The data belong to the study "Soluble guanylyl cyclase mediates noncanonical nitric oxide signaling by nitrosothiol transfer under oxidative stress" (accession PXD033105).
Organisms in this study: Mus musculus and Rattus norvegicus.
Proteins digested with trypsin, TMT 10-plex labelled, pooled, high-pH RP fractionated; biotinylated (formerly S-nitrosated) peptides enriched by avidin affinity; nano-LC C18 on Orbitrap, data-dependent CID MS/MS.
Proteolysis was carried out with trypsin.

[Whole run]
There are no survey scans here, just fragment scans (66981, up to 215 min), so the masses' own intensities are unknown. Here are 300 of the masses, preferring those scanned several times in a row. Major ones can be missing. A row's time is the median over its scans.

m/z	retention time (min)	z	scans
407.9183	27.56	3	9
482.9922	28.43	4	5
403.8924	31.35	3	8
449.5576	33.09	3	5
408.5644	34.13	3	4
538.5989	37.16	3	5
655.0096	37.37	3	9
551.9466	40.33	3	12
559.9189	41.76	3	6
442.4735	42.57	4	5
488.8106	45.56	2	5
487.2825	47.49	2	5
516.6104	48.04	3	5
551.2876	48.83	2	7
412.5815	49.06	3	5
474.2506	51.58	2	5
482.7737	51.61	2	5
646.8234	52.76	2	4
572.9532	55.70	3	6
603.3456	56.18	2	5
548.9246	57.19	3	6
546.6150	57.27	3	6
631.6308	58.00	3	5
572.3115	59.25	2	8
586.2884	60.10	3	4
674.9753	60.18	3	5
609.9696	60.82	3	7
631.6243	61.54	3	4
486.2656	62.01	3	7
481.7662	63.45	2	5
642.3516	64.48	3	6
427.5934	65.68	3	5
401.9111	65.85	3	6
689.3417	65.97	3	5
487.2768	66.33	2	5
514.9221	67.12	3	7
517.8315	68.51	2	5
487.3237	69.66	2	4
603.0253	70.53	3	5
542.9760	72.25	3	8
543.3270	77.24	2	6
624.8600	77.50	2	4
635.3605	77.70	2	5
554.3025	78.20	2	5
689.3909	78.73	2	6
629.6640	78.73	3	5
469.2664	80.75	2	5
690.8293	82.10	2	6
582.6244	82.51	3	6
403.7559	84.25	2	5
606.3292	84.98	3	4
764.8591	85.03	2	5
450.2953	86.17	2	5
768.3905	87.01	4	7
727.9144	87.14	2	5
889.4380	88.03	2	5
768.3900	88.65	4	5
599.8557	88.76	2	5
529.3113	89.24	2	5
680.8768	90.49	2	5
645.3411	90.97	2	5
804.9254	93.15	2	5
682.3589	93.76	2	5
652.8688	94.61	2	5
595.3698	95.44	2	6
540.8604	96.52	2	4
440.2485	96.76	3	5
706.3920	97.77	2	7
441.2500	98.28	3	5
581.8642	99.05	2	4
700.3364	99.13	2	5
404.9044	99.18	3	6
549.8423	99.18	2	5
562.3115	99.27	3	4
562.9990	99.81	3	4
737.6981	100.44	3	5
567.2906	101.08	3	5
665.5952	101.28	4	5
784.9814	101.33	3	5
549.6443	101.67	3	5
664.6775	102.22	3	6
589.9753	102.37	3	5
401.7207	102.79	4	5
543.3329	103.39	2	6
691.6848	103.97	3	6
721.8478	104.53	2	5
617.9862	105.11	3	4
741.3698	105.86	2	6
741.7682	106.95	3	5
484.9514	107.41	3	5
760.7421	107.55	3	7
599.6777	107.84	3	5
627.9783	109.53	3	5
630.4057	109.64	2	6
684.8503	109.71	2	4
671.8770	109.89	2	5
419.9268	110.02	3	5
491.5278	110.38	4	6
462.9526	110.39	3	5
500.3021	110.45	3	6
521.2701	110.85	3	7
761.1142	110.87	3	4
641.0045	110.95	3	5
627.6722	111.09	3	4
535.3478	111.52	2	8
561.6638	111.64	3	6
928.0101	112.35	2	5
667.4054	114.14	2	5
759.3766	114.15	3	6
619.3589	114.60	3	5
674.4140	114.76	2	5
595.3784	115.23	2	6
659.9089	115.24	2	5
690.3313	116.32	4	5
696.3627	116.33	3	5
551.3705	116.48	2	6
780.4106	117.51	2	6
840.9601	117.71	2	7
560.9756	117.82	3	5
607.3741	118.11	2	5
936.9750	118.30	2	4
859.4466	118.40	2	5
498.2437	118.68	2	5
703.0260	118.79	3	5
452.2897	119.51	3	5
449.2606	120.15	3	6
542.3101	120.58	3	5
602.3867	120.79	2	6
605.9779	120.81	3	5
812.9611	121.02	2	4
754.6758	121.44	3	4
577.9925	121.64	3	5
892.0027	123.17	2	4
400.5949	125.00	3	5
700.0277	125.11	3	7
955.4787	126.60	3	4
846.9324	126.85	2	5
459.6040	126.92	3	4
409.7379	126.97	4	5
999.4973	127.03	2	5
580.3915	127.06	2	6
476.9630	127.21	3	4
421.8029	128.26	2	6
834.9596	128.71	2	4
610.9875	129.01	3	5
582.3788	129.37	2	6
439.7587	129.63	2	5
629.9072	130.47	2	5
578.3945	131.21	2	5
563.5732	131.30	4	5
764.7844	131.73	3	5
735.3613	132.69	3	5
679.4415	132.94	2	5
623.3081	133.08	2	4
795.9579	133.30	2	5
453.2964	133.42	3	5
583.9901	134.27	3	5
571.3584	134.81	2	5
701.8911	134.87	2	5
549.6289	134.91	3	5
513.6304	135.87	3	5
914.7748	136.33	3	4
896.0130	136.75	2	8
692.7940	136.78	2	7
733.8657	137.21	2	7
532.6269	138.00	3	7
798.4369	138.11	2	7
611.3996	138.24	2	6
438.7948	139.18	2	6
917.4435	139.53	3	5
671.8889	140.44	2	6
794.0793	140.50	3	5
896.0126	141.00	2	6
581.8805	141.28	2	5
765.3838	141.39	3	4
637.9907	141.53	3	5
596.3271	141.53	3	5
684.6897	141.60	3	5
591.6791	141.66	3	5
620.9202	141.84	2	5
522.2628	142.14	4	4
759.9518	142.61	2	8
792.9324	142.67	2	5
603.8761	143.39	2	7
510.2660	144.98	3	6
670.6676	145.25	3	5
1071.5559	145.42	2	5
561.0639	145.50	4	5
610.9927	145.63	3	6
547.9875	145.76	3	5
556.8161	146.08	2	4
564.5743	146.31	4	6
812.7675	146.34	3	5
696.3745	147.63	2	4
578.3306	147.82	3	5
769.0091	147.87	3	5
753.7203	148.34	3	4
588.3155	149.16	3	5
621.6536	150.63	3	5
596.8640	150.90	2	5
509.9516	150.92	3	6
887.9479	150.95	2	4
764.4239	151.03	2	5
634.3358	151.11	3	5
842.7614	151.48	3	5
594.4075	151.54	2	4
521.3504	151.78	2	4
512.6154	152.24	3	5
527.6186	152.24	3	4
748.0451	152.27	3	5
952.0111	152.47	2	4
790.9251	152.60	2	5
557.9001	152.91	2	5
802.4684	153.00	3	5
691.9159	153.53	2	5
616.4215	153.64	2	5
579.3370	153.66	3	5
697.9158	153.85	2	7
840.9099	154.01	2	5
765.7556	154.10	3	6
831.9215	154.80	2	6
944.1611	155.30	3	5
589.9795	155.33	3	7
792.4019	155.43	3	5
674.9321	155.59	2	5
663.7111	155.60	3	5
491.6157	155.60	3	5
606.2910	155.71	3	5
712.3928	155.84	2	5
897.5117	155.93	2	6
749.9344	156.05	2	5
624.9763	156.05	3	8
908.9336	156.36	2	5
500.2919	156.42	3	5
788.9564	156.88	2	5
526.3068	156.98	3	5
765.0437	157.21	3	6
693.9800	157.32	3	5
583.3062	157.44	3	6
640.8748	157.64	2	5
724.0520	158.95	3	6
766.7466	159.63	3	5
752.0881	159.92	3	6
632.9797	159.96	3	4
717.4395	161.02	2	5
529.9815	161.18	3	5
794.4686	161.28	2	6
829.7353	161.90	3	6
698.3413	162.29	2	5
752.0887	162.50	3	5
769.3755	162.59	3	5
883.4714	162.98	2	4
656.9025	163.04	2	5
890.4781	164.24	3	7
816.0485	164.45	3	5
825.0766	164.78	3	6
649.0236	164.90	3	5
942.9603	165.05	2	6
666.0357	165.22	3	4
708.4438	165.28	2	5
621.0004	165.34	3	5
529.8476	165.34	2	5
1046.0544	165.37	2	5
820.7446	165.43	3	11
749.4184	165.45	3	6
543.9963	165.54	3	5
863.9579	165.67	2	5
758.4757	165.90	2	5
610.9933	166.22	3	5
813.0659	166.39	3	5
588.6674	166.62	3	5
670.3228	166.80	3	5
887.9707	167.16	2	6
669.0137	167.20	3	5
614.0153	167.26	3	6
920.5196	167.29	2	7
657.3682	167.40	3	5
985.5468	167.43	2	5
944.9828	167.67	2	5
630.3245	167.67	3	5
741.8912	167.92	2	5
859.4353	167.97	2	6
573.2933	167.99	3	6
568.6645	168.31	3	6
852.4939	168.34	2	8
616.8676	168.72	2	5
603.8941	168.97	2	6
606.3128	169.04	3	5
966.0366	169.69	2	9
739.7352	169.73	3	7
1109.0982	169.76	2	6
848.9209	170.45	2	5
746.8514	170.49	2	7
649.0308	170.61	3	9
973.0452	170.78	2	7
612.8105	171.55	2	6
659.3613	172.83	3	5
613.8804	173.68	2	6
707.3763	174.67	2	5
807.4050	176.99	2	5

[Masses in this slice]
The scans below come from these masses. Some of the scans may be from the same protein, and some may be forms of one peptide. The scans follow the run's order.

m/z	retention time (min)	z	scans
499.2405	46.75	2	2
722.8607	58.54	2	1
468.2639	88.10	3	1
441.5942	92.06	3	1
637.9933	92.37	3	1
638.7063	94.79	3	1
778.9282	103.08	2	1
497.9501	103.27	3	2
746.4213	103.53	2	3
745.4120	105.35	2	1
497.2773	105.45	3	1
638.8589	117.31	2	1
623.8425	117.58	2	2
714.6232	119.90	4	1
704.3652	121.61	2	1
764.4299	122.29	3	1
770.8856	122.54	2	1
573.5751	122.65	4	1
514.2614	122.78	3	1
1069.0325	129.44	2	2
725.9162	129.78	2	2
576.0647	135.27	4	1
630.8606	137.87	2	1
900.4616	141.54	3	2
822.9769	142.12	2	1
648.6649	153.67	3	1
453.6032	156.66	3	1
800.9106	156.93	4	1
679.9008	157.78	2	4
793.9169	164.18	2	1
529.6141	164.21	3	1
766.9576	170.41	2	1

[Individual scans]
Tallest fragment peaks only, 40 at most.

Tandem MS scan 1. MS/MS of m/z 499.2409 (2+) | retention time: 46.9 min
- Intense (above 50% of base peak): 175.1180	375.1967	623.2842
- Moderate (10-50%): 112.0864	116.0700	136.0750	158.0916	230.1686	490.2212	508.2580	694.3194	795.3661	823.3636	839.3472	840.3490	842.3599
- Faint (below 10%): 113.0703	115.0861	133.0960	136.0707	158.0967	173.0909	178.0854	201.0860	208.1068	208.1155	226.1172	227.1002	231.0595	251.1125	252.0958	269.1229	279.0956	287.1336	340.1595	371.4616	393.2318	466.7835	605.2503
Likeliest peptide: none found

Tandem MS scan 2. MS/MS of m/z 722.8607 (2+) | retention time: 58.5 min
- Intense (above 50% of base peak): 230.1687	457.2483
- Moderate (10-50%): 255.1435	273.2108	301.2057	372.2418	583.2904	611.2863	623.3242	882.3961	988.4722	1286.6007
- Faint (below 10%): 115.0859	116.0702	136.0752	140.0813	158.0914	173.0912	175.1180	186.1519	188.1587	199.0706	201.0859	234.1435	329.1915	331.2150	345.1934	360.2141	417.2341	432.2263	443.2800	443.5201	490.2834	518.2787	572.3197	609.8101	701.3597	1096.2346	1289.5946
Likeliest peptide: (tmt)-AAAEEATDQGPR
Assignment confidence: 99%
Other possibilities: nothing close
Source protein: SH2 domain-containing protein 4A (Sh2d4a, Q6AYC8, Rattus norvegicus)
Fragment ions: 158.09 y1-17 | 173.09 int(AT) | 175.12 y1 | 201.09 int(AE) | 230.17 tag ion | 255.14 y2-17 | 273.21 a1 | 301.21 b1 | 329.19 y3 | 372.24 b2 | 443.28 b3 | 457.25 y4 | 572.32 b4 | 701.36 b5 | 988.47 b8

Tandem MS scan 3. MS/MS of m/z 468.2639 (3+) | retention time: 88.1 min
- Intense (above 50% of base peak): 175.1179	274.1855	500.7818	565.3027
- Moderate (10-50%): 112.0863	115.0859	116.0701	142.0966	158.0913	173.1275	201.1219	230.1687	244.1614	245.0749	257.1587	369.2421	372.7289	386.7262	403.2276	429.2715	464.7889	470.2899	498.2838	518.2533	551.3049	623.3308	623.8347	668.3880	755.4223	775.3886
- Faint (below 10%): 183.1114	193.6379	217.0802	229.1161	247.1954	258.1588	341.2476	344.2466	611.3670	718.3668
Likeliest peptide: (tmt)-RELGSLDEVR
Assignment confidence: 99%
Other possibilities: nothing close
Source protein: Biliverdin reductase A (Blvra, P46844, Rattus norvegicus)
Fragment ions: 112.09 imm(R-17) | 158.09 y1-17 | 173.13 int(SL-28) | 175.12 y1 | 183.11 int(SL-18) | 193.64 b1^2 | 201.12 int(SL) | 217.08 int(DE-28) | 229.12 int(LD) | 230.17 tag ion | 245.07 int(DE) | 257.16 y2-17 | 258.16 b2^2 | 274.19 y2 | 386.73 b5^2 | 403.23 y3 | 498.28 b2-17 | 500.78 b7^2 | 518.25 y4 | 565.30 b8^2 | 611.37 b3-17 | 668.39 b4-17 | 718.37 y6 | 755.42 b5-17 | 775.39 y7

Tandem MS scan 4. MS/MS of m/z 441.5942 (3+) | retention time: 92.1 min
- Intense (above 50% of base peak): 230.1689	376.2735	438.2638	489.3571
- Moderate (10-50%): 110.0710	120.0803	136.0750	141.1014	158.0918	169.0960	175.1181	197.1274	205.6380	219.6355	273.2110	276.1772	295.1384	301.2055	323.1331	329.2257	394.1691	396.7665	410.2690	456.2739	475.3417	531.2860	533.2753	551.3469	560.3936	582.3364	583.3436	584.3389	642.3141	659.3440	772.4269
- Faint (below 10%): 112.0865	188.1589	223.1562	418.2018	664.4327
Likeliest peptide: (tmt)-AHLLQLQDR
Assignment confidence: 99%
Other possibilities: nothing close
Source protein: Mitochondrial ribosome-associated GTPase 2 (Mtg2, A0A0G2K4Z6, Rattus norvegicus)
Fragment ions: 110.07 imm(H) | 112.09 imm(R-17) | 158.09 y1-17 | 175.12 y1 | 219.64 b2^2 | 230.17 tag ion | 273.21 a1 | 276.18 b3^2 | 301.21 b1 | 410.27 a2 | 418.20 y3 | 438.26 b2 | 531.29 y4 | 551.35 b3 | 642.31 y5-17 | 659.34 y5 | 664.43 b4 | 772.43 y6

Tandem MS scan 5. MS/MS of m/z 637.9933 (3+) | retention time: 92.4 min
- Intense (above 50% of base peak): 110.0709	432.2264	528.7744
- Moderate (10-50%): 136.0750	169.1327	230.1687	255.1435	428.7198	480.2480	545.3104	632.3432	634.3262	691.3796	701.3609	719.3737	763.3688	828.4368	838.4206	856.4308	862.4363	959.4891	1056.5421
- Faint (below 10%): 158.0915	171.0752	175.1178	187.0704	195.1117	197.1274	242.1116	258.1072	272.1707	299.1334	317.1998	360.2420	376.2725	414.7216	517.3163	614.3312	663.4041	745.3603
Likeliest peptide: (tmt)-SDISSHPPVEGAYAPR
Assignment confidence: 99%
Other possibilities: nothing close
Source protein: Staphylococcal nuclease domain-containing protein 1 (Snd1, Q66X93, Rattus norvegicus)
Fragment ions: 110.07 imm(H) | 136.08 imm(Y) | 158.09 y1-17 | 169.13 int(PV-28) | 175.12 y1 | 187.07 int(EG) | 195.11 int(PP) | 197.13 int(PV) | 230.17 tag ion | 255.14 y2-17 | 258.11 int(EGA) | 272.17 y2 | 317.20 b1 | 428.72 b6^2 | 432.23 b2 | 480.25 y9^2 | 517.32 a3 | 528.77 y10^2 | 545.31 b3 | 614.33 b4-18 | 632.34 b4 | 634.33 y6 | 691.38 a5 | 701.36 b5-18 | 719.37 b5 | 745.36 y7-18 | 763.37 y7 | 828.44 a6 | 838.42 b6-18 | 856.43 b6 | 862.44 y8 | 959.49 y9 | 1056.54 y10

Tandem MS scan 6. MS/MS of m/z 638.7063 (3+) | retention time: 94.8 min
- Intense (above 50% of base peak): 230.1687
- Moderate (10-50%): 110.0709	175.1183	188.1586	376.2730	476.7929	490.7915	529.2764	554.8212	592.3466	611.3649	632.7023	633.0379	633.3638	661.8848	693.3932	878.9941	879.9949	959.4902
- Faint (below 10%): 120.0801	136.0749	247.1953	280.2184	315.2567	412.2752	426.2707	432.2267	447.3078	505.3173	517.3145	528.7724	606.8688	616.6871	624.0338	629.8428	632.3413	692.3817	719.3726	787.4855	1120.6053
Likeliest peptide: (tmt)-K(tmt)YTEQITSEK(tmt)
Assignment confidence: 99%
Other possibilities: nothing close
Source protein: NADH dehydrogenase [ubiquinone] 1 alpha subcomplex subunit 5 (Ndufa5, Q63362, Rattus norvegicus)
Fragment ions: 136.07 imm(Y) | 230.17 tag ion | 376.27 y1 | 426.27 b3^2 | 490.79 b4^2 | 505.32 y2 | 554.82 b5^2 | 592.35 y3 | 611.36 b6^2 | 632.70 prec-18^3 | 633.04 prec-18^3 iso1 | 661.88 b7^2 | 693.39 y4

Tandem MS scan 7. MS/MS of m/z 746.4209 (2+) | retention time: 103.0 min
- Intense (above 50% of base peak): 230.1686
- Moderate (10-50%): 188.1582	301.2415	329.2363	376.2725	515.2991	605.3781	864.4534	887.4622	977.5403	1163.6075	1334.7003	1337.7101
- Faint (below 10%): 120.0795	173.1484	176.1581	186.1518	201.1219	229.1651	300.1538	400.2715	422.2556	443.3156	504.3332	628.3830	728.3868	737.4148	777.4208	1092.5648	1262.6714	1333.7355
Likeliest peptide: (tmt)-VADISGDTQK(tmt)
Assignment confidence: 99%
Other possibilities: nothing close
Source protein: Staphylococcal nuclease domain-containing protein 1 (Snd1, Q66X93, Rattus norvegicus)
Fragment ions: 201.12 int(IS) | 230.17 tag ion | 300.15 int(ADI) | 301.24 a1 | 329.24 b1 | 376.27 y1 | 400.27 b2 | 504.33 y2 | 515.30 b3 | 605.38 y3 | 628.38 b4 | 737.41 prec-18^2 | 777.42 y5 | 864.45 y6 | 887.46 b7 | 977.54 y7 | 1092.56 y8 | 1163.61 y9

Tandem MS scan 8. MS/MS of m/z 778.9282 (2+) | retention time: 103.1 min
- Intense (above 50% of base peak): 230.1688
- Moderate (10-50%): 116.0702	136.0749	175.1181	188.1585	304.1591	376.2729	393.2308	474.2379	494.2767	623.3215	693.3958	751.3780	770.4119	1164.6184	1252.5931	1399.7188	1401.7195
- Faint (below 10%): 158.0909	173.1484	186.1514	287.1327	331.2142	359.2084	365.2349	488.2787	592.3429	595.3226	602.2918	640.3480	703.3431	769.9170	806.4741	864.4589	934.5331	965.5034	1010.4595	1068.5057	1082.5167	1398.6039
Relative to scan 6, the neutral mass is about 357.26 Da lighter. The peaks in common include that scan's y1, y3 and y4.
Likeliest peptide: (tmt)-YTEQITSEK(tmt)
Assignment confidence: 99%
Other possibilities: nothing close
Source protein: NADH dehydrogenase [ubiquinone] 1 alpha subcomplex subunit 5 (Ndufa5, Q63362, Rattus norvegicus)
Fragment ions: 136.07 imm(Y) | 230.17 tag ion | 365.23 a1 | 376.27 y1 | 393.23 b1 | 494.28 b2 | 592.34 y3 | 595.32 a3 | 623.32 b3 | 693.40 y4 | 751.38 b4 | 769.92 prec-18^2 | 770.41 prec-17^2 | 806.47 y5 | 864.46 b5 | 934.53 y6 | 965.50 b6 | 1164.62 y8

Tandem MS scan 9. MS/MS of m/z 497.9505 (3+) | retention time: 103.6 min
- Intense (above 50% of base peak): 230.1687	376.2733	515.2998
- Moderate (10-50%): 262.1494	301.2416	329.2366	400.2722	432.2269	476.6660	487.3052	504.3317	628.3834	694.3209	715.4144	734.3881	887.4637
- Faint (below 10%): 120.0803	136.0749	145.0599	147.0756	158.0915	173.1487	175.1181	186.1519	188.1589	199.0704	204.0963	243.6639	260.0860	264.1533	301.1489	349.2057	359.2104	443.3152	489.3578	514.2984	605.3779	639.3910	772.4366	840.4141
The same neutral mass as scan 7, in a different charge state. Recurring here: scan 7's b1, b2, b3, b4, b7, y1, y2 and y3.
Likeliest peptide: (tmt)-VADISGDTQK(tmt)
Assignment confidence: 99%
Other possibilities: nothing close
Source protein: Staphylococcal nuclease domain-containing protein 1 (Snd1, Q66X93, Rattus norvegicus)
Fragment ions: 145.06 int(SG) | 230.17 tag ion | 260.09 int(SGD) | 301.24 a1 | 329.24 b1 | 376.27 y1 | 400.27 b2 | 487.31 a3 | 504.33 y2 | 515.30 b3 | 605.38 y3 | 628.38 b4 | 715.41 b5 | 772.44 b6 | 887.46 b7

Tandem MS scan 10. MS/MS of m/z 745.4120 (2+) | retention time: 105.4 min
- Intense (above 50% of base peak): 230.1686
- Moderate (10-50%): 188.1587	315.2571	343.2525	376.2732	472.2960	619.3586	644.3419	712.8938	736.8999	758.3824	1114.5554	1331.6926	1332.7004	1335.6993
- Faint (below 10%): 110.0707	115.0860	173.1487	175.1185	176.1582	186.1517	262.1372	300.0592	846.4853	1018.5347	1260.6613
Likeliest peptide: (tmt)-LEGDNIQDK(tmt)
Assignment confidence: 99%
Other possibilities: nothing close
Source protein: Staphylococcal nuclease domain-containing protein 1 (Snd1, Q66X93, Rattus norvegicus)
Fragment ions: 230.17 tag ion | 315.26 a1 | 343.25 b1 | 376.27 y1 | 472.30 b2 | 619.36 y3 | 644.34 b4 | 736.90 prec-17^2 | 758.38 b5 | 846.49 y5 | 1018.53 y7 | 1114.56 b8

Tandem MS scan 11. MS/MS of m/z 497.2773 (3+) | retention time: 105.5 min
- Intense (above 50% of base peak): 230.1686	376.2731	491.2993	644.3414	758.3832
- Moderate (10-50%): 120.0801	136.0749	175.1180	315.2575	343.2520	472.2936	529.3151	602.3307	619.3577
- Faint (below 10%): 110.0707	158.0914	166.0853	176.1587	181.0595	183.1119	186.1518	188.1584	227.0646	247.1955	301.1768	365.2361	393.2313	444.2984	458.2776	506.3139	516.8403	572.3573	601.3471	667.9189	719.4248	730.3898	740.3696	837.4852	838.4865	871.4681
Same neutral mass as scan 10, in a different charge state and at about the same time. Recurring here: that scan's b1, b2, b4, b5, y1 and y3.
Likeliest peptide: (tmt)-LEGDNIQDK(tmt)
Assignment confidence: 99%
Other possibilities: nothing close
Source protein: Staphylococcal nuclease domain-containing protein 1 (Snd1, Q66X93, Rattus norvegicus)
Fragment ions: 230.17 tag ion | 301.18 y3-18^2 | 315.26 a1 | 343.25 b1 | 376.27 y1 | 444.30 a2 | 472.29 b2 | 491.30 y2 | 529.32 b3 | 601.35 y3-18 | 602.33 y3-17 | 619.36 y3 | 644.34 b4 | 730.39 a5 | 740.37 b5-18 | 758.38 b5 | 871.47 b6

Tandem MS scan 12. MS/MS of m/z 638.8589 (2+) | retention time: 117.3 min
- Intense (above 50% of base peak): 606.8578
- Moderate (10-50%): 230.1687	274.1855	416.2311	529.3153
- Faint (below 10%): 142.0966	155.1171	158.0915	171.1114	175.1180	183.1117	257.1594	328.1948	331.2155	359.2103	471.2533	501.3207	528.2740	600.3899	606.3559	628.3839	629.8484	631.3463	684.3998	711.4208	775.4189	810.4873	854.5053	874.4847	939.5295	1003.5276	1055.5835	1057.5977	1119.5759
Likeliest peptide: (tmt)-EGLVM(ox)VEVR
Assignment confidence: 99%
Other possibilities: nothing close
Source protein: Staphylococcal nuclease domain-containing protein 1 (Snd1, Q66X93, Rattus norvegicus)
Fragment ions: 158.09 y1-17 | 175.12 y1 | 230.17 tag ion | 257.16 y2-17 | 274.19 y2 | 331.22 a1 | 359.21 b1 | 416.23 b2 | 501.32 a3 | 529.32 b3 | 600.39 a4 | 606.86 prec-64^2 | 628.38 b4 | 629.85 prec-18^2 | 684.40 y6-64 | 711.42 b5-64 | 775.42 b5 | 810.49 b6-64 | 854.51 y8-64 | 874.48 b6 | 939.53 b7-64 | 1003.53 b7

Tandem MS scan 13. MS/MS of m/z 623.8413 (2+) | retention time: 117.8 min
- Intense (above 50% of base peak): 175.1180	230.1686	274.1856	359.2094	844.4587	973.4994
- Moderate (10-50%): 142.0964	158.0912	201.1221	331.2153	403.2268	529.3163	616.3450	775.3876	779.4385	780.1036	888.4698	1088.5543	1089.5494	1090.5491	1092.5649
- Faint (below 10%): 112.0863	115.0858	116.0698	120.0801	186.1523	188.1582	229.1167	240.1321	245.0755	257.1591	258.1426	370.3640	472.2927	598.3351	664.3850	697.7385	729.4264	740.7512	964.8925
Compared with scan 3, this peptide measures about 156.10 Da lighter. The peaks in common include that scan's y1, y2, y3 and y7.
Likeliest peptide: (tmt)-ELGSLDEVR
Assignment confidence: 99%
Other possibilities: nothing close
Source protein: Biliverdin reductase A (Blvra, P46844, Rattus norvegicus)
Fragment ions: 112.09 imm(R-17) | 158.09 y1-17 | 175.12 y1 | 201.12 int(SL) | 229.12 int(LD) | 230.17 tag ion | 240.13 int(LGS-18) | 245.08 int(DE) | 257.16 y2-17 | 258.14 int(LGS) | 274.19 y2 | 331.22 a1 | 359.21 b1 | 403.23 y3 | 472.29 b2 | 529.32 b3 | 598.34 b4-18 | 616.35 b4 | 729.43 b5 | 775.39 y7 | 844.46 b6 | 888.47 y8 | 973.50 b7

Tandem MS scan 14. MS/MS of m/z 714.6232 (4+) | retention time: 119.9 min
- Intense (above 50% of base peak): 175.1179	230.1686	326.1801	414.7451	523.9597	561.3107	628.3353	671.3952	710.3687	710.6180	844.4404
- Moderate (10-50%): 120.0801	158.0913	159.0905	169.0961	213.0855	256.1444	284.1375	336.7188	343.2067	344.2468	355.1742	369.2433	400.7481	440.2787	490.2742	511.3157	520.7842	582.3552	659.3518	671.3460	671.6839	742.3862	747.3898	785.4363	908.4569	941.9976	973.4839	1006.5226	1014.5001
Likeliest peptide: (tmt)-RAAATQPDGK(tmt)DTPDEPWAFPAR
Assignment confidence: 90%
Other possibilities: nothing close
Source protein: Staphylococcal nuclease domain-containing protein 1 (Snd1, Q66X93, Rattus norvegicus)
Fragment ions: 120.08 imm(F) | 158.09 y1-17 | 159.09 imm(W) | 169.10 int(PA) | 175.12 y1 | 213.09 int(PD) | 230.17 tag ion | 256.14 int(PW-28) | 284.14 int(PW) | 326.18 y3-17 | 343.21 y3 | 355.17 int(PWA) | 414.75 b6^2 | 440.28 b2-17 | 490.27 y4 | 511.32 b3-17 | 520.78 b8^2 | 523.96 b11^3 | 561.31 y5 | 582.36 b4-17 | 628.34 b14^3 | 671.35 b15^3 | 710.37 prec-17^4 | 710.62 prec-17^4 iso1 | 742.39 int(PDGK(tmt)D) | 747.39 y6 | 785.44 b11^2 | 844.44 y7 | 908.46 y14^2 | 942.00 b14^2 | 973.48 y8 | 1006.52 b15^2 | 1014.50 y16^2

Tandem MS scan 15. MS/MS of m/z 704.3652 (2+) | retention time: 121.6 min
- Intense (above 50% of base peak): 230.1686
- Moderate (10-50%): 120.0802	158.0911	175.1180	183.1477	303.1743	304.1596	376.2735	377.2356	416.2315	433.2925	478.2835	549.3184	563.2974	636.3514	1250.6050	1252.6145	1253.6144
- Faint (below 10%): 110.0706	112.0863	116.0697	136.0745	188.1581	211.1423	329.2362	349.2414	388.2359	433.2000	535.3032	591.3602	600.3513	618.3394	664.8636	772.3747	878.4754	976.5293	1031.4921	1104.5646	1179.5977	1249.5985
Likeliest peptide: (tmt)-FTASPLEEER
Assignment confidence: 99%
Other possibilities: nothing close
Source protein: Biliverdin reductase A (Blvra, P46844, Rattus norvegicus)
Fragment ions: 112.09 imm(R-17) | 120.08 imm(F) | 158.09 y1-17 | 175.12 y1 | 230.17 tag ion | 304.16 y2 | 349.24 a1 | 377.24 b1 | 433.20 y3 | 478.28 b2 | 549.32 b3 | 618.34 b4-18 | 636.35 b4 | 772.37 y6 | 1031.49 y9 | 1104.56 b8

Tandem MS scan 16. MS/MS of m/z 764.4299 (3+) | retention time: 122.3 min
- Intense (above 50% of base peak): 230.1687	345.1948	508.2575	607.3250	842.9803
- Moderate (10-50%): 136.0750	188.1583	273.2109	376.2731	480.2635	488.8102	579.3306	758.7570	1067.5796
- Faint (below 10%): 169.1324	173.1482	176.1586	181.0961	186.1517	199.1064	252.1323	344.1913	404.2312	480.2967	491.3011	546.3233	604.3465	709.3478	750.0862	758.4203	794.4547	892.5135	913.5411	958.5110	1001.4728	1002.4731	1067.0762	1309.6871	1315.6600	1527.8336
Likeliest peptide: (tmt)-DYVPPTANLDQK(tmt)DK(tmt)
Assignment confidence: 99%
Other possibilities: nothing close
Source protein: Staphylococcal nuclease domain-containing protein 1 (Snd1, Q66X93, Rattus norvegicus)
Fragment ions: 136.08 imm(Y) | 181.10 int(PT-18) | 199.11 int(PT) | 230.17 tag ion | 345.19 b1 | 376.27 y1 | 480.26 a2 | 480.30 y4-17^2 | 488.81 y4^2 | 491.30 y2 | 508.26 b2 | 546.32 y5^2 | 579.33 a3 | 607.33 b3 | 758.42 prec-18^3 | 758.76 prec-17^3 | 794.45 y10^2 | 842.98 y11^2 | 892.51 y12^2 | 958.51 b13^2 | 1315.66 b10

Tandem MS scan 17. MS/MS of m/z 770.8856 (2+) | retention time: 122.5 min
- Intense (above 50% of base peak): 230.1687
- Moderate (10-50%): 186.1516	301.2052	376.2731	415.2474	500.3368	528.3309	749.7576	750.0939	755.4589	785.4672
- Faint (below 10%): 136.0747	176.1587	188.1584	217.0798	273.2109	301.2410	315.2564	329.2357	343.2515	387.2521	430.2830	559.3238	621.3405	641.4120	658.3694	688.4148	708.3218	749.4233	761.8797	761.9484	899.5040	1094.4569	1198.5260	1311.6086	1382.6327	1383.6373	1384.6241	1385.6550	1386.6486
Likeliest peptide: (tmt)-LSEC(mmts)EEQAK(tmt)
Assignment confidence: 99%
Other possibilities: nothing close
Source protein: Staphylococcal nuclease domain-containing protein 1 (Snd1, Q66X93, Rattus norvegicus)
Fragment ions: 230.17 tag ion | 315.26 a1 | 343.25 b1 | 376.27 y1 | 430.28 b2 | 559.32 b3 | 708.32 b4 | 761.88 prec-18^2 | 1094.46 b7 | 1198.53 y8

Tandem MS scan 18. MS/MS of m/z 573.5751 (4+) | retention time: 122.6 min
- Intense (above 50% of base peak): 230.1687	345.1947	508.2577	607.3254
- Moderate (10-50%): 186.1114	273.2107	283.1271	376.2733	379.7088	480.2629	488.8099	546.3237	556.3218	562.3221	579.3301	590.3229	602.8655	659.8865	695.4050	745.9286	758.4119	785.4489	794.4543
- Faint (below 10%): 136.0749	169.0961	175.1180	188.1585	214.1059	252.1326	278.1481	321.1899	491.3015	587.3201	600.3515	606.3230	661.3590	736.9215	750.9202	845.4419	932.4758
Same neutral mass as scan 16, at another charge and at about the same time. Shared peaks include scan 16's b1, b2, b3, y1, y2, y4^2, y5^2 and y10^2.
Likeliest peptide: (tmt)-DYVPPTANLDQK(tmt)DK(tmt)
Assignment confidence: 99%
Other possibilities: nothing close
Source protein: Staphylococcal nuclease domain-containing protein 1 (Snd1, Q66X93, Rattus norvegicus)
Fragment ions: 136.07 imm(Y) | 230.17 tag ion | 345.19 b1 | 376.27 y1 | 480.26 a2 | 488.81 y4^2 | 491.30 y2 | 508.26 b2 | 546.32 y5^2 | 562.32 y11^3 | 579.33 a3 | 602.87 y6^2 | 607.33 b3 | 659.89 y7^2 | 695.41 y8^2 | 736.92 y9-18^2 | 745.93 y9^2 | 785.45 y10-18^2 | 794.45 y10^2

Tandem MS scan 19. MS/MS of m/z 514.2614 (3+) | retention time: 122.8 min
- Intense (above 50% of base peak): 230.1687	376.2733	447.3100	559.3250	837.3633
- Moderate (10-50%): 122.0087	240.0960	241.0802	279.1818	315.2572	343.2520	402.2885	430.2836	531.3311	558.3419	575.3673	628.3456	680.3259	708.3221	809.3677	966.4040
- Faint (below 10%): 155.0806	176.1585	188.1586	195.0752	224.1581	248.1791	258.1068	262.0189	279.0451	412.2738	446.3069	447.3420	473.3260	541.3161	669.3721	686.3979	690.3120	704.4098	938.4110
The same neutral mass as scan 17, at another charge and at about the same time. Shared peaks include scan 17's b1, b2, b3, b4 and y1.
Likeliest peptide: (tmt)-LSEC(mmts)EEQAK(tmt)
Assignment confidence: 99%
Other possibilities: nothing close
Source protein: Staphylococcal nuclease domain-containing protein 1 (Snd1, Q66X93, Rattus norvegicus)
Fragment ions: 224.16 y2^2 | 230.17 tag ion | 240.10 int(EQ-18) | 258.11 int(EQ) | 279.05 int(EC(mmts)) | 315.26 a1 | 343.25 b1 | 376.27 y1 | 402.29 a2 | 412.27 b2-18 | 430.28 b2 | 447.31 y2 | 531.33 a3 | 541.32 b3-18 | 558.34 y3-17 | 559.33 b3 | 575.37 y3 | 680.33 a4 | 686.40 y4-18 | 690.31 b4-18 | 704.41 y4 | 708.32 b4 | 809.37 a5 | 837.36 b5 | 938.41 a6 | 966.40 b6

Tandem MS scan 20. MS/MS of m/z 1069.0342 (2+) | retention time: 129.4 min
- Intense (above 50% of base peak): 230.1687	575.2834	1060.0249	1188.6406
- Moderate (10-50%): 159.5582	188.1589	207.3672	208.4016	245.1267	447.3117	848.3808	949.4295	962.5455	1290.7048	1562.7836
Likeliest peptide: (tmt)-ETDGSETPEPFAAEAK(tmt)
Assignment confidence: 90%
Other possibilities: nothing close
Source protein: Staphylococcal nuclease domain-containing protein 1 (Snd1, Q66X93, Rattus norvegicus)
Fragment ions: 230.17 tag ion | 245.13 int(PF) | 447.31 y2 | 575.28 b3 | 848.38 b6 | 949.43 b7 | 962.55 y7 | 1060.02 prec-18^2 | 1188.64 y9 | 1562.78 y13

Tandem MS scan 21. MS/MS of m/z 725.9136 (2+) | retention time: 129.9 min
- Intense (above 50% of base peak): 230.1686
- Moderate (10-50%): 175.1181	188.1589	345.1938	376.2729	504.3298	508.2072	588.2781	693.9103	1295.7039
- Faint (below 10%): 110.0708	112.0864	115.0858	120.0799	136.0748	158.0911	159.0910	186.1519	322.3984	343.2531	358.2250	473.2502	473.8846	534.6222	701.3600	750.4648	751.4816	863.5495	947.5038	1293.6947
Likeliest peptide: (tmt)-DQDIFVQK(tmt)
Assignment confidence: 99%
Other possibilities: nothing close
Source protein: Biliverdin reductase A (Blvra, P46844, Rattus norvegicus)
Fragment ions: 120.08 imm(F) | 230.17 tag ion | 345.19 b1 | 376.27 y1 | 473.25 b2 | 504.33 y2 | 588.28 b3 | 701.36 b4 | 750.46 y4 | 863.55 y5 | 947.50 b6

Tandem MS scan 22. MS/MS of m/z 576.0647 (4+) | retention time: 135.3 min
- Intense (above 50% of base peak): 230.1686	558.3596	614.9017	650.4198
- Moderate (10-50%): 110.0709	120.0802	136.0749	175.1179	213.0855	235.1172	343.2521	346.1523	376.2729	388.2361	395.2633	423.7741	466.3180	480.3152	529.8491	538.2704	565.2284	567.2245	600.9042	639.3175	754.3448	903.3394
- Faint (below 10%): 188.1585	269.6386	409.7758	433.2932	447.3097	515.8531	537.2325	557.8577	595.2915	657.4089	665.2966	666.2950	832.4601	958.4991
Likeliest peptide: (tmt)-K(tmt)TTGLVGLAVC(mmts)DTPHER
Assignment confidence: 99%
Other possibilities: nothing close
Source protein: NADH dehydrogenase [ubiquinone] 1 alpha subcomplex subunit 5 (Ndufa5, Q63362, Rattus norvegicus)
Fragment ions: 110.07 imm(H) | 175.12 y1 | 230.17 tag ion | 235.12 int(PH) | 269.64 y4^2 | 395.26 b3^2 | 423.77 b4^2 | 480.32 b5^2 | 529.85 b6^2 | 538.27 y4 | 558.36 b7^2 | 614.90 b8^2 | 639.32 y5 | 650.42 b9^2 | 754.34 y6 | 903.34 y7

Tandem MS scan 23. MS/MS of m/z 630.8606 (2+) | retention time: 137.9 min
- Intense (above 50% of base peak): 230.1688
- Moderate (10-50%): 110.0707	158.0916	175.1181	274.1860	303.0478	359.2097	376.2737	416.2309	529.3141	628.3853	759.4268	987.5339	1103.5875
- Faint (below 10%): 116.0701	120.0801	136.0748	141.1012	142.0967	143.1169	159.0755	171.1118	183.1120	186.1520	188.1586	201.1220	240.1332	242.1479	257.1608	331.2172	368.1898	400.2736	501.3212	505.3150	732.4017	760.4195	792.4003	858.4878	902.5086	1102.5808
Compared with scan 12, the neutral mass is about 16.00 Da lighter. Recurring here: scan 12's b1, b2, b3, b4, y1 and y2. Shifted by that mass: that scan's b5 to 759.43, b6 to 858.49, b7 to 987.53.
Likeliest peptide: (tmt)-EGLVMVEVR
Assignment confidence: 99%
Other possibilities: nothing close
Source protein: Staphylococcal nuclease domain-containing protein 1 (Snd1, Q66X93, Rattus norvegicus)
Fragment ions: 143.12 int(GL-28) | 158.09 y1-17 | 171.11 int(GL) | 175.12 y1 | 230.17 tag ion | 257.16 y2-17 | 274.19 y2 | 331.22 a1 | 359.21 b1 | 416.23 b2 | 501.32 a3 | 529.31 b3 | 628.39 b4 | 732.40 y6 | 759.43 b5 | 858.49 b6 | 902.51 y8 | 987.53 b7

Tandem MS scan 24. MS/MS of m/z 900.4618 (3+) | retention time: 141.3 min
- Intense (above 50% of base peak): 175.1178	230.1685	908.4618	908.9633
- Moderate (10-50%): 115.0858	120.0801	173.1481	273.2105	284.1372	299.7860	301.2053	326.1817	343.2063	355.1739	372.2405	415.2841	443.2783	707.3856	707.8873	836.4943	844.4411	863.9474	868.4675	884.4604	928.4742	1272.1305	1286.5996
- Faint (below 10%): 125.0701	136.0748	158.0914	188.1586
Relative to scan 14, this peptide measures about 156.10 Da lighter. The peaks in common include that scan's y1, y3, y7 and y14^2. Moved by the same mass, divided by the ion's charge: scan 14's b11^2 to 707.39 (b10^2 here), b14^2 to 863.95 (b13^2 here), b15^2 to 928.47 (b14^2 here).
Likeliest peptide: (tmt)-AAATQPDGK(tmt)DTPDEPWAFPAR
Assignment confidence: 90%
Other possibilities: nothing close
Source protein: Staphylococcal nuclease domain-containing protein 1 (Snd1, Q66X93, Rattus norvegicus)
Fragment ions: 120.08 imm(F) | 158.09 y1-17 | 175.12 y1 | 230.17 tag ion | 273.21 a1 | 284.14 int(PW) | 301.21 b1 | 326.18 y3-17 | 343.21 y3 | 355.17 int(PWA) | 372.24 b2 | 415.28 a3 | 443.28 b3 | 707.39 b10^2 | 844.44 y7 | 863.95 b13^2 | 884.46 b7 | 908.46 y14^2 | 908.96 y14^2 iso1 | 928.47 b14^2 | 1286.60 y11

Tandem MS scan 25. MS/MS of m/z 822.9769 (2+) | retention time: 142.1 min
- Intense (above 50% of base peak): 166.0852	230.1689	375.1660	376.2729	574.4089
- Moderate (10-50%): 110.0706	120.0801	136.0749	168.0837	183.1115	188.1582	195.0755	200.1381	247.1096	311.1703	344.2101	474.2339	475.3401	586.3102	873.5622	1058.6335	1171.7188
Likeliest peptide: VM(ox)QVLNADAIVVK(tmt)
Assignment confidence: 99%
Other possibilities: nothing close
Source protein: Staphylococcal nuclease domain-containing protein 1 (Snd1, Q66X93, Rattus norvegicus)
Fragment ions: 183.11 b2-64 | 230.17 tag ion | 247.11 b2 | 311.17 b3-64 | 375.17 b3 | 376.27 y1 | 474.23 b4 | 475.34 y2 | 574.41 y3 | 873.56 y6 | 1058.63 y8 | 1171.72 y9

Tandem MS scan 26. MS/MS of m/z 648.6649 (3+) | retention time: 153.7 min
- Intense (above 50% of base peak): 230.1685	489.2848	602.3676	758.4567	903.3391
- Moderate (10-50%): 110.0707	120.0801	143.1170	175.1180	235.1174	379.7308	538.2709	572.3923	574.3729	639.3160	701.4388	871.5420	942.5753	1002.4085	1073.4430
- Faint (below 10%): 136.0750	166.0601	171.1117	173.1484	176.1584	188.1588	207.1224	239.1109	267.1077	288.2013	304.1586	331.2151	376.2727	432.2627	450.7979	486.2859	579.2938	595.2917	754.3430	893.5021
Compared with scan 22, this peptide measures about 357.26 Da lighter. The peaks in common include scan 22's y1, y4, y5, y6 and y7.
Likeliest peptide: (tmt)-TTGLVGLAVC(mmts)DTPHER
Assignment confidence: 99%
Other possibilities: nothing close
Source protein: NADH dehydrogenase [ubiquinone] 1 alpha subcomplex subunit 5 (Ndufa5, Q63362, Rattus norvegicus)
Fragment ions: 110.07 imm(H) | 143.12 int(GL-28) | 171.11 int(GL) | 175.12 y1 | 207.12 int(PH-28) | 230.17 tag ion | 235.12 int(PH) | 239.11 int(HE-28) | 267.11 int(HE) | 304.16 y2 | 331.22 b1 | 432.26 b2 | 489.28 b3 | 538.27 y4 | 574.37 a4 | 602.37 b4 | 639.32 y5 | 701.44 b5 | 754.34 y6 | 758.46 b6 | 871.54 b7 | 903.34 y7 | 942.58 b8 | 1002.41 y8 | 1073.44 y9

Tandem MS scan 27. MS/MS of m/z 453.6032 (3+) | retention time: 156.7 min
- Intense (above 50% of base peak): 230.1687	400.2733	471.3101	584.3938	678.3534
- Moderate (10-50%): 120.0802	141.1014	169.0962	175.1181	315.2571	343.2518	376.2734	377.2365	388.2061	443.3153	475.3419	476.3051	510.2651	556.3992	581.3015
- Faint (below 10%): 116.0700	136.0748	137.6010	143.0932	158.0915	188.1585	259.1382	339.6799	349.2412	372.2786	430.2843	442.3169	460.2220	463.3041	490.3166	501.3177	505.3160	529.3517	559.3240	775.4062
Likeliest peptide: (tmt)-LGALPPAFSTR
Assignment confidence: 99%
Other possibilities: nothing close
Source protein: Staphylococcal nuclease domain-containing protein 1 (Snd1, Q66X93, Rattus norvegicus)
Fragment ions: 120.08 imm(F) | 141.10 int(PA-28) | 158.09 y1-17 | 169.10 int(PA) | 175.12 y1 | 230.17 tag ion | 259.14 y2-17 | 315.26 a1 | 339.68 y6^2 | 343.25 b1 | 372.28 a2 | 388.21 y7^2 | 400.27 b2 | 443.32 a3 | 471.31 b3 | 510.27 y4 | 556.40 a4 | 581.30 y5 | 584.39 b4 | 678.35 y6 | 775.41 y7

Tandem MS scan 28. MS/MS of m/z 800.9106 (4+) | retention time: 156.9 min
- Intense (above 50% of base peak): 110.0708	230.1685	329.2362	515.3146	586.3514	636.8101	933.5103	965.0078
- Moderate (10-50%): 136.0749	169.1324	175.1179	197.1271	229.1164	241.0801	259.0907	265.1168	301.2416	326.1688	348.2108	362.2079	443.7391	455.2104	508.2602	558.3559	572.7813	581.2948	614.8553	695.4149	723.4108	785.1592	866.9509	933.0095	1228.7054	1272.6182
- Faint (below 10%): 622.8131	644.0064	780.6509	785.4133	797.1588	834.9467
Likeliest peptide: (tmt)-VWAHYEEQPVEEVM(ox)PVLEEK(tmt)ER
Assignment confidence: 99%
Other possibilities: nothing close
Source protein: Staphylococcal nuclease domain-containing protein 1 (Snd1, Q66X93, Rattus norvegicus)
Fragment ions: 110.07 imm(H) | 136.07 imm(Y) | 169.13 int(PV-28) | 175.12 y1 | 197.13 int(PV) | 229.12 int(VE) | 230.17 tag ion | 241.08 int(EE-18) | 259.09 int(EE) | 301.24 a1 | 326.17 int(PVE) | 329.24 b1 | 362.21 b4^2 | 443.74 b5^2 | 455.21 int(PVEE) | 508.26 b6^2 | 515.31 b2 | 558.36 a3 | 572.78 b7^2 | 586.35 b3 | 614.86 y8^2 | 636.81 b8^2 | 695.41 a4 | 723.41 b4 | 834.95 y12-64^2 | 866.95 y12^2 | 933.01 y14-64^2 | 933.51 y14-64^2 iso1 | 965.01 y14^2 | 1228.71 y8 | 1272.62 b8

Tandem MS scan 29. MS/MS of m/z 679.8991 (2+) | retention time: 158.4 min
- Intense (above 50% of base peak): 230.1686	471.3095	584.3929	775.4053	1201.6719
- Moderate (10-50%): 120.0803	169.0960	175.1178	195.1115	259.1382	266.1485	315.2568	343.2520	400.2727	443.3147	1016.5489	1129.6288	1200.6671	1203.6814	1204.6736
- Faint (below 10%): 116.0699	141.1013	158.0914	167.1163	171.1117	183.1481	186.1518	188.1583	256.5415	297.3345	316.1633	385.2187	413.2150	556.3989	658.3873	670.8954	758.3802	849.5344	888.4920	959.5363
Same neutral mass as scan 27, at another charge, but 2 min later. The peaks in common include scan 27's b1, b2, b3, b4, y1 and y7.
Likeliest peptide: (tmt)-LGALPPAFSTR
Assignment confidence: 99%
Other possibilities: nothing close
Source protein: Staphylococcal nuclease domain-containing protein 1 (Snd1, Q66X93, Rattus norvegicus)
Fragment ions: 120.08 imm(F) | 141.10 int(PA-28) | 158.09 y1-17 | 167.12 int(PP-28) | 169.10 int(PA) | 175.12 y1 | 195.11 int(PP) | 230.17 tag ion | 259.14 y2-17 | 266.15 int(PPA) | 315.26 a1 | 316.16 int(PAF) | 343.25 b1 | 400.27 b2 | 413.22 int(PPAF) | 443.31 a3 | 471.31 b3 | 556.40 a4 | 584.39 b4 | 670.90 prec-18^2 | 758.38 y7-17 | 775.41 y7 | 849.53 b7 | 888.49 y8 | 1016.55 y10

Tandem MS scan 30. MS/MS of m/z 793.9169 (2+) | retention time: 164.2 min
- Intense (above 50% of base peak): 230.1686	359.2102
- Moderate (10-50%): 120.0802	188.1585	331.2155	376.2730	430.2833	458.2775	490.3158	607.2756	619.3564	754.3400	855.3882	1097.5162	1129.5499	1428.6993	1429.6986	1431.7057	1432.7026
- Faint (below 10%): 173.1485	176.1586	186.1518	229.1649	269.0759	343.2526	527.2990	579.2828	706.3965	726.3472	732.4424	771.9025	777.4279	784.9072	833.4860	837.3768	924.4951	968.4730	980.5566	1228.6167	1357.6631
Likeliest peptide: (tmt)-EVC(mmts)FTIENK(tmt)
Assignment confidence: 99%
Other possibilities: nothing close
Source protein: Staphylococcal nuclease domain-containing protein 1 (Snd1, Q66X93, Rattus norvegicus)
Fragment ions: 120.08 imm(F) | 230.17 tag ion | 331.22 a1 | 359.21 b1 | 376.27 y1 | 430.28 a2 | 458.28 b2 | 490.32 y2 | 579.28 a3 | 607.28 b3 | 619.36 y3 | 726.35 a4 | 732.44 y4 | 754.34 b4 | 784.91 prec-18^2 | 833.49 y5 | 837.38 b5-18 | 855.39 b5 | 968.47 b6 | 980.56 y6 | 1097.52 b7 | 1129.55 y7 | 1228.62 y8

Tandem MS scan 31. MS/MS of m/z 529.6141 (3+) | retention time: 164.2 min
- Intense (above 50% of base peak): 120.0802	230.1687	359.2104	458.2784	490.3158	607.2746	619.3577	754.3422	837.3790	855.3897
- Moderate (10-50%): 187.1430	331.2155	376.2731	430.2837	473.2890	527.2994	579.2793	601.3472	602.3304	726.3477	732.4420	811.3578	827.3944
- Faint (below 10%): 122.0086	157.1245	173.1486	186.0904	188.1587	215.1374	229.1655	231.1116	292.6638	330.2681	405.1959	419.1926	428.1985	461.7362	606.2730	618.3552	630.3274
Same neutral mass as scan 30, at another charge and at about the same time. Shared peaks include scan 30's b2, b3, b4, b5, y1, y2, y3 and y4.
Likeliest peptide: (tmt)-EVC(mmts)FTIENK(tmt)
Assignment confidence: 99%
Other possibilities: nothing close
Source protein: Staphylococcal nuclease domain-containing protein 1 (Snd1, Q66X93, Rattus norvegicus)
Fragment ions: 120.08 imm(F) | 187.14 int(TI-28) | 215.14 int(TI) | 230.17 tag ion | 331.22 a1 | 359.21 b1 | 376.27 y1 | 430.28 a2 | 458.28 b2 | 473.29 y2-17 | 490.32 y2 | 579.28 a3 | 601.35 y3-18 | 602.33 y3-17 | 607.27 b3 | 619.36 y3 | 726.35 a4 | 732.44 y4 | 754.34 b4 | 827.39 a5 | 837.38 b5-18 | 855.39 b5

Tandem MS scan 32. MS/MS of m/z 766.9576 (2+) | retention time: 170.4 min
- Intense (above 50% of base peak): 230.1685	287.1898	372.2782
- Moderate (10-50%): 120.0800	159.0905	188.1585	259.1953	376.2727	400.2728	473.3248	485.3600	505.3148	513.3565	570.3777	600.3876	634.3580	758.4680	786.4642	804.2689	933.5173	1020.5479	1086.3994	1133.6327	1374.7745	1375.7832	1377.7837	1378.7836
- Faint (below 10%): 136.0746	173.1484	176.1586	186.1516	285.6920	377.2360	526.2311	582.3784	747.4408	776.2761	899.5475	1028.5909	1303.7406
Likeliest peptide: (tmt)-GLLSWIEEK(tmt)
Assignment confidence: 99%
Other possibilities: nothing close
Source protein: Biliverdin reductase A (Blvra, P46844, Rattus norvegicus)
Fragment ions: 159.09 imm(W) | 230.17 tag ion | 259.20 a1 | 287.19 b1 | 372.28 a2 | 376.27 y1 | 400.27 b2 | 485.36 a3 | 505.31 y2 | 513.36 b3 | 582.38 b4-18 | 600.39 b4 | 634.36 y3 | 747.44 y4 | 758.47 a5 | 786.46 b5 | 899.55 b6 | 933.52 y5 | 1020.55 y6 | 1028.59 b7 | 1133.63 y7

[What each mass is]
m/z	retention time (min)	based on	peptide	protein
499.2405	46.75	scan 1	unknown	-
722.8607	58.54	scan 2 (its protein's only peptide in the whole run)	(tmt)-AAAEEATDQGPR	Sh2d4a (rests on one peptide)
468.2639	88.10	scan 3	(tmt)-RELGSLDEVR	Blvra
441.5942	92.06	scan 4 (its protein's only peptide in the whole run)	(tmt)-AHLLQLQDR	Mtg2 (rests on one peptide)
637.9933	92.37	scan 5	(tmt)-SDISSHPPVEGAYAPR	Snd1
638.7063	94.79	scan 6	(tmt)-K(tmt)YTEQITSEK(tmt)	Ndufa5
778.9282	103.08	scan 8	(tmt)-YTEQITSEK(tmt)	Ndufa5
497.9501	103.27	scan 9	(tmt)-VADISGDTQK(tmt)	Snd1
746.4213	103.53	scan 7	(tmt)-VADISGDTQK(tmt)	Snd1
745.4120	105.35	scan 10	(tmt)-LEGDNIQDK(tmt)	Snd1
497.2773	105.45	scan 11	(tmt)-LEGDNIQDK(tmt)	Snd1
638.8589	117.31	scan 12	(tmt)-EGLVM(ox)VEVR	Snd1
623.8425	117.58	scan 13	(tmt)-ELGSLDEVR	Blvra
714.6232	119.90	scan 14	(tmt)-RAAATQPDGK(tmt)DTPDEPWAFPAR	Snd1
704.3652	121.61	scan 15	(tmt)-FTASPLEEER	Blvra
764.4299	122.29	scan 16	(tmt)-DYVPPTANLDQK(tmt)DK(tmt)	Snd1
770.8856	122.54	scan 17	(tmt)-LSEC(mmts)EEQAK(tmt)	Snd1
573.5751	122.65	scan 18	(tmt)-DYVPPTANLDQK(tmt)DK(tmt)	Snd1
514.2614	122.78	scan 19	(tmt)-LSEC(mmts)EEQAK(tmt)	Snd1
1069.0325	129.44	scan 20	(tmt)-ETDGSETPEPFAAEAK(tmt)	Snd1
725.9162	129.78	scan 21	(tmt)-DQDIFVQK(tmt)	Blvra
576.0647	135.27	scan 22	(tmt)-K(tmt)TTGLVGLAVC(mmts)DTPHER	Ndufa5
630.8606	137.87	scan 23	(tmt)-EGLVMVEVR	Snd1
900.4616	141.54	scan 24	(tmt)-AAATQPDGK(tmt)DTPDEPWAFPAR	Snd1
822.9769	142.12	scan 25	VM(ox)QVLNADAIVVK(tmt)	Snd1
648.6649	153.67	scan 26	(tmt)-TTGLVGLAVC(mmts)DTPHER	Ndufa5
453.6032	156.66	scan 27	(tmt)-LGALPPAFSTR	Snd1
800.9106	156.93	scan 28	(tmt)-VWAHYEEQPVEEVM(ox)PVLEEK(tmt)ER	Snd1
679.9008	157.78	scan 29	(tmt)-LGALPPAFSTR	Snd1
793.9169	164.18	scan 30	(tmt)-EVC(mmts)FTIENK(tmt)	Snd1
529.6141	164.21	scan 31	(tmt)-EVC(mmts)FTIENK(tmt)	Snd1
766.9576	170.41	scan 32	(tmt)-GLLSWIEEK(tmt)	Blvra

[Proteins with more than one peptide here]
- Scans 3, 13, 15, 21 and 32: 5 peptides of Biliverdin reductase A (Blvra, P46844, Rattus norvegicus). These scans cover residues 45-54, 151-160, 210-218 and 253-260 of its 295 residues.
- Scans 5, 7, 9, 10, 11, 12, 14, 16, 17, 18, 19, 20, 23, 24, 25, 27, 28, 29, 30 and 31: 13 peptides of Staphylococcal nuclease domain-containing protein 1 (Snd1, Q66X93, Rattus norvegicus). These scans cover residues 61-82, 93-101, 148-156, 233-248, 327-340, 346-358, 377-385, 503-512, 656-677, 715-730, 776-786 and 857-865 of its 909 residues.
- Scans 6, 8, 22 and 26: 4 peptides of NADH dehydrogenase [ubiquinone] 1 alpha subcomplex subunit 5 (Ndufa5, Q63362, Rattus norvegicus). These scans cover residues 7-23 and 46-55 of its 116 residues.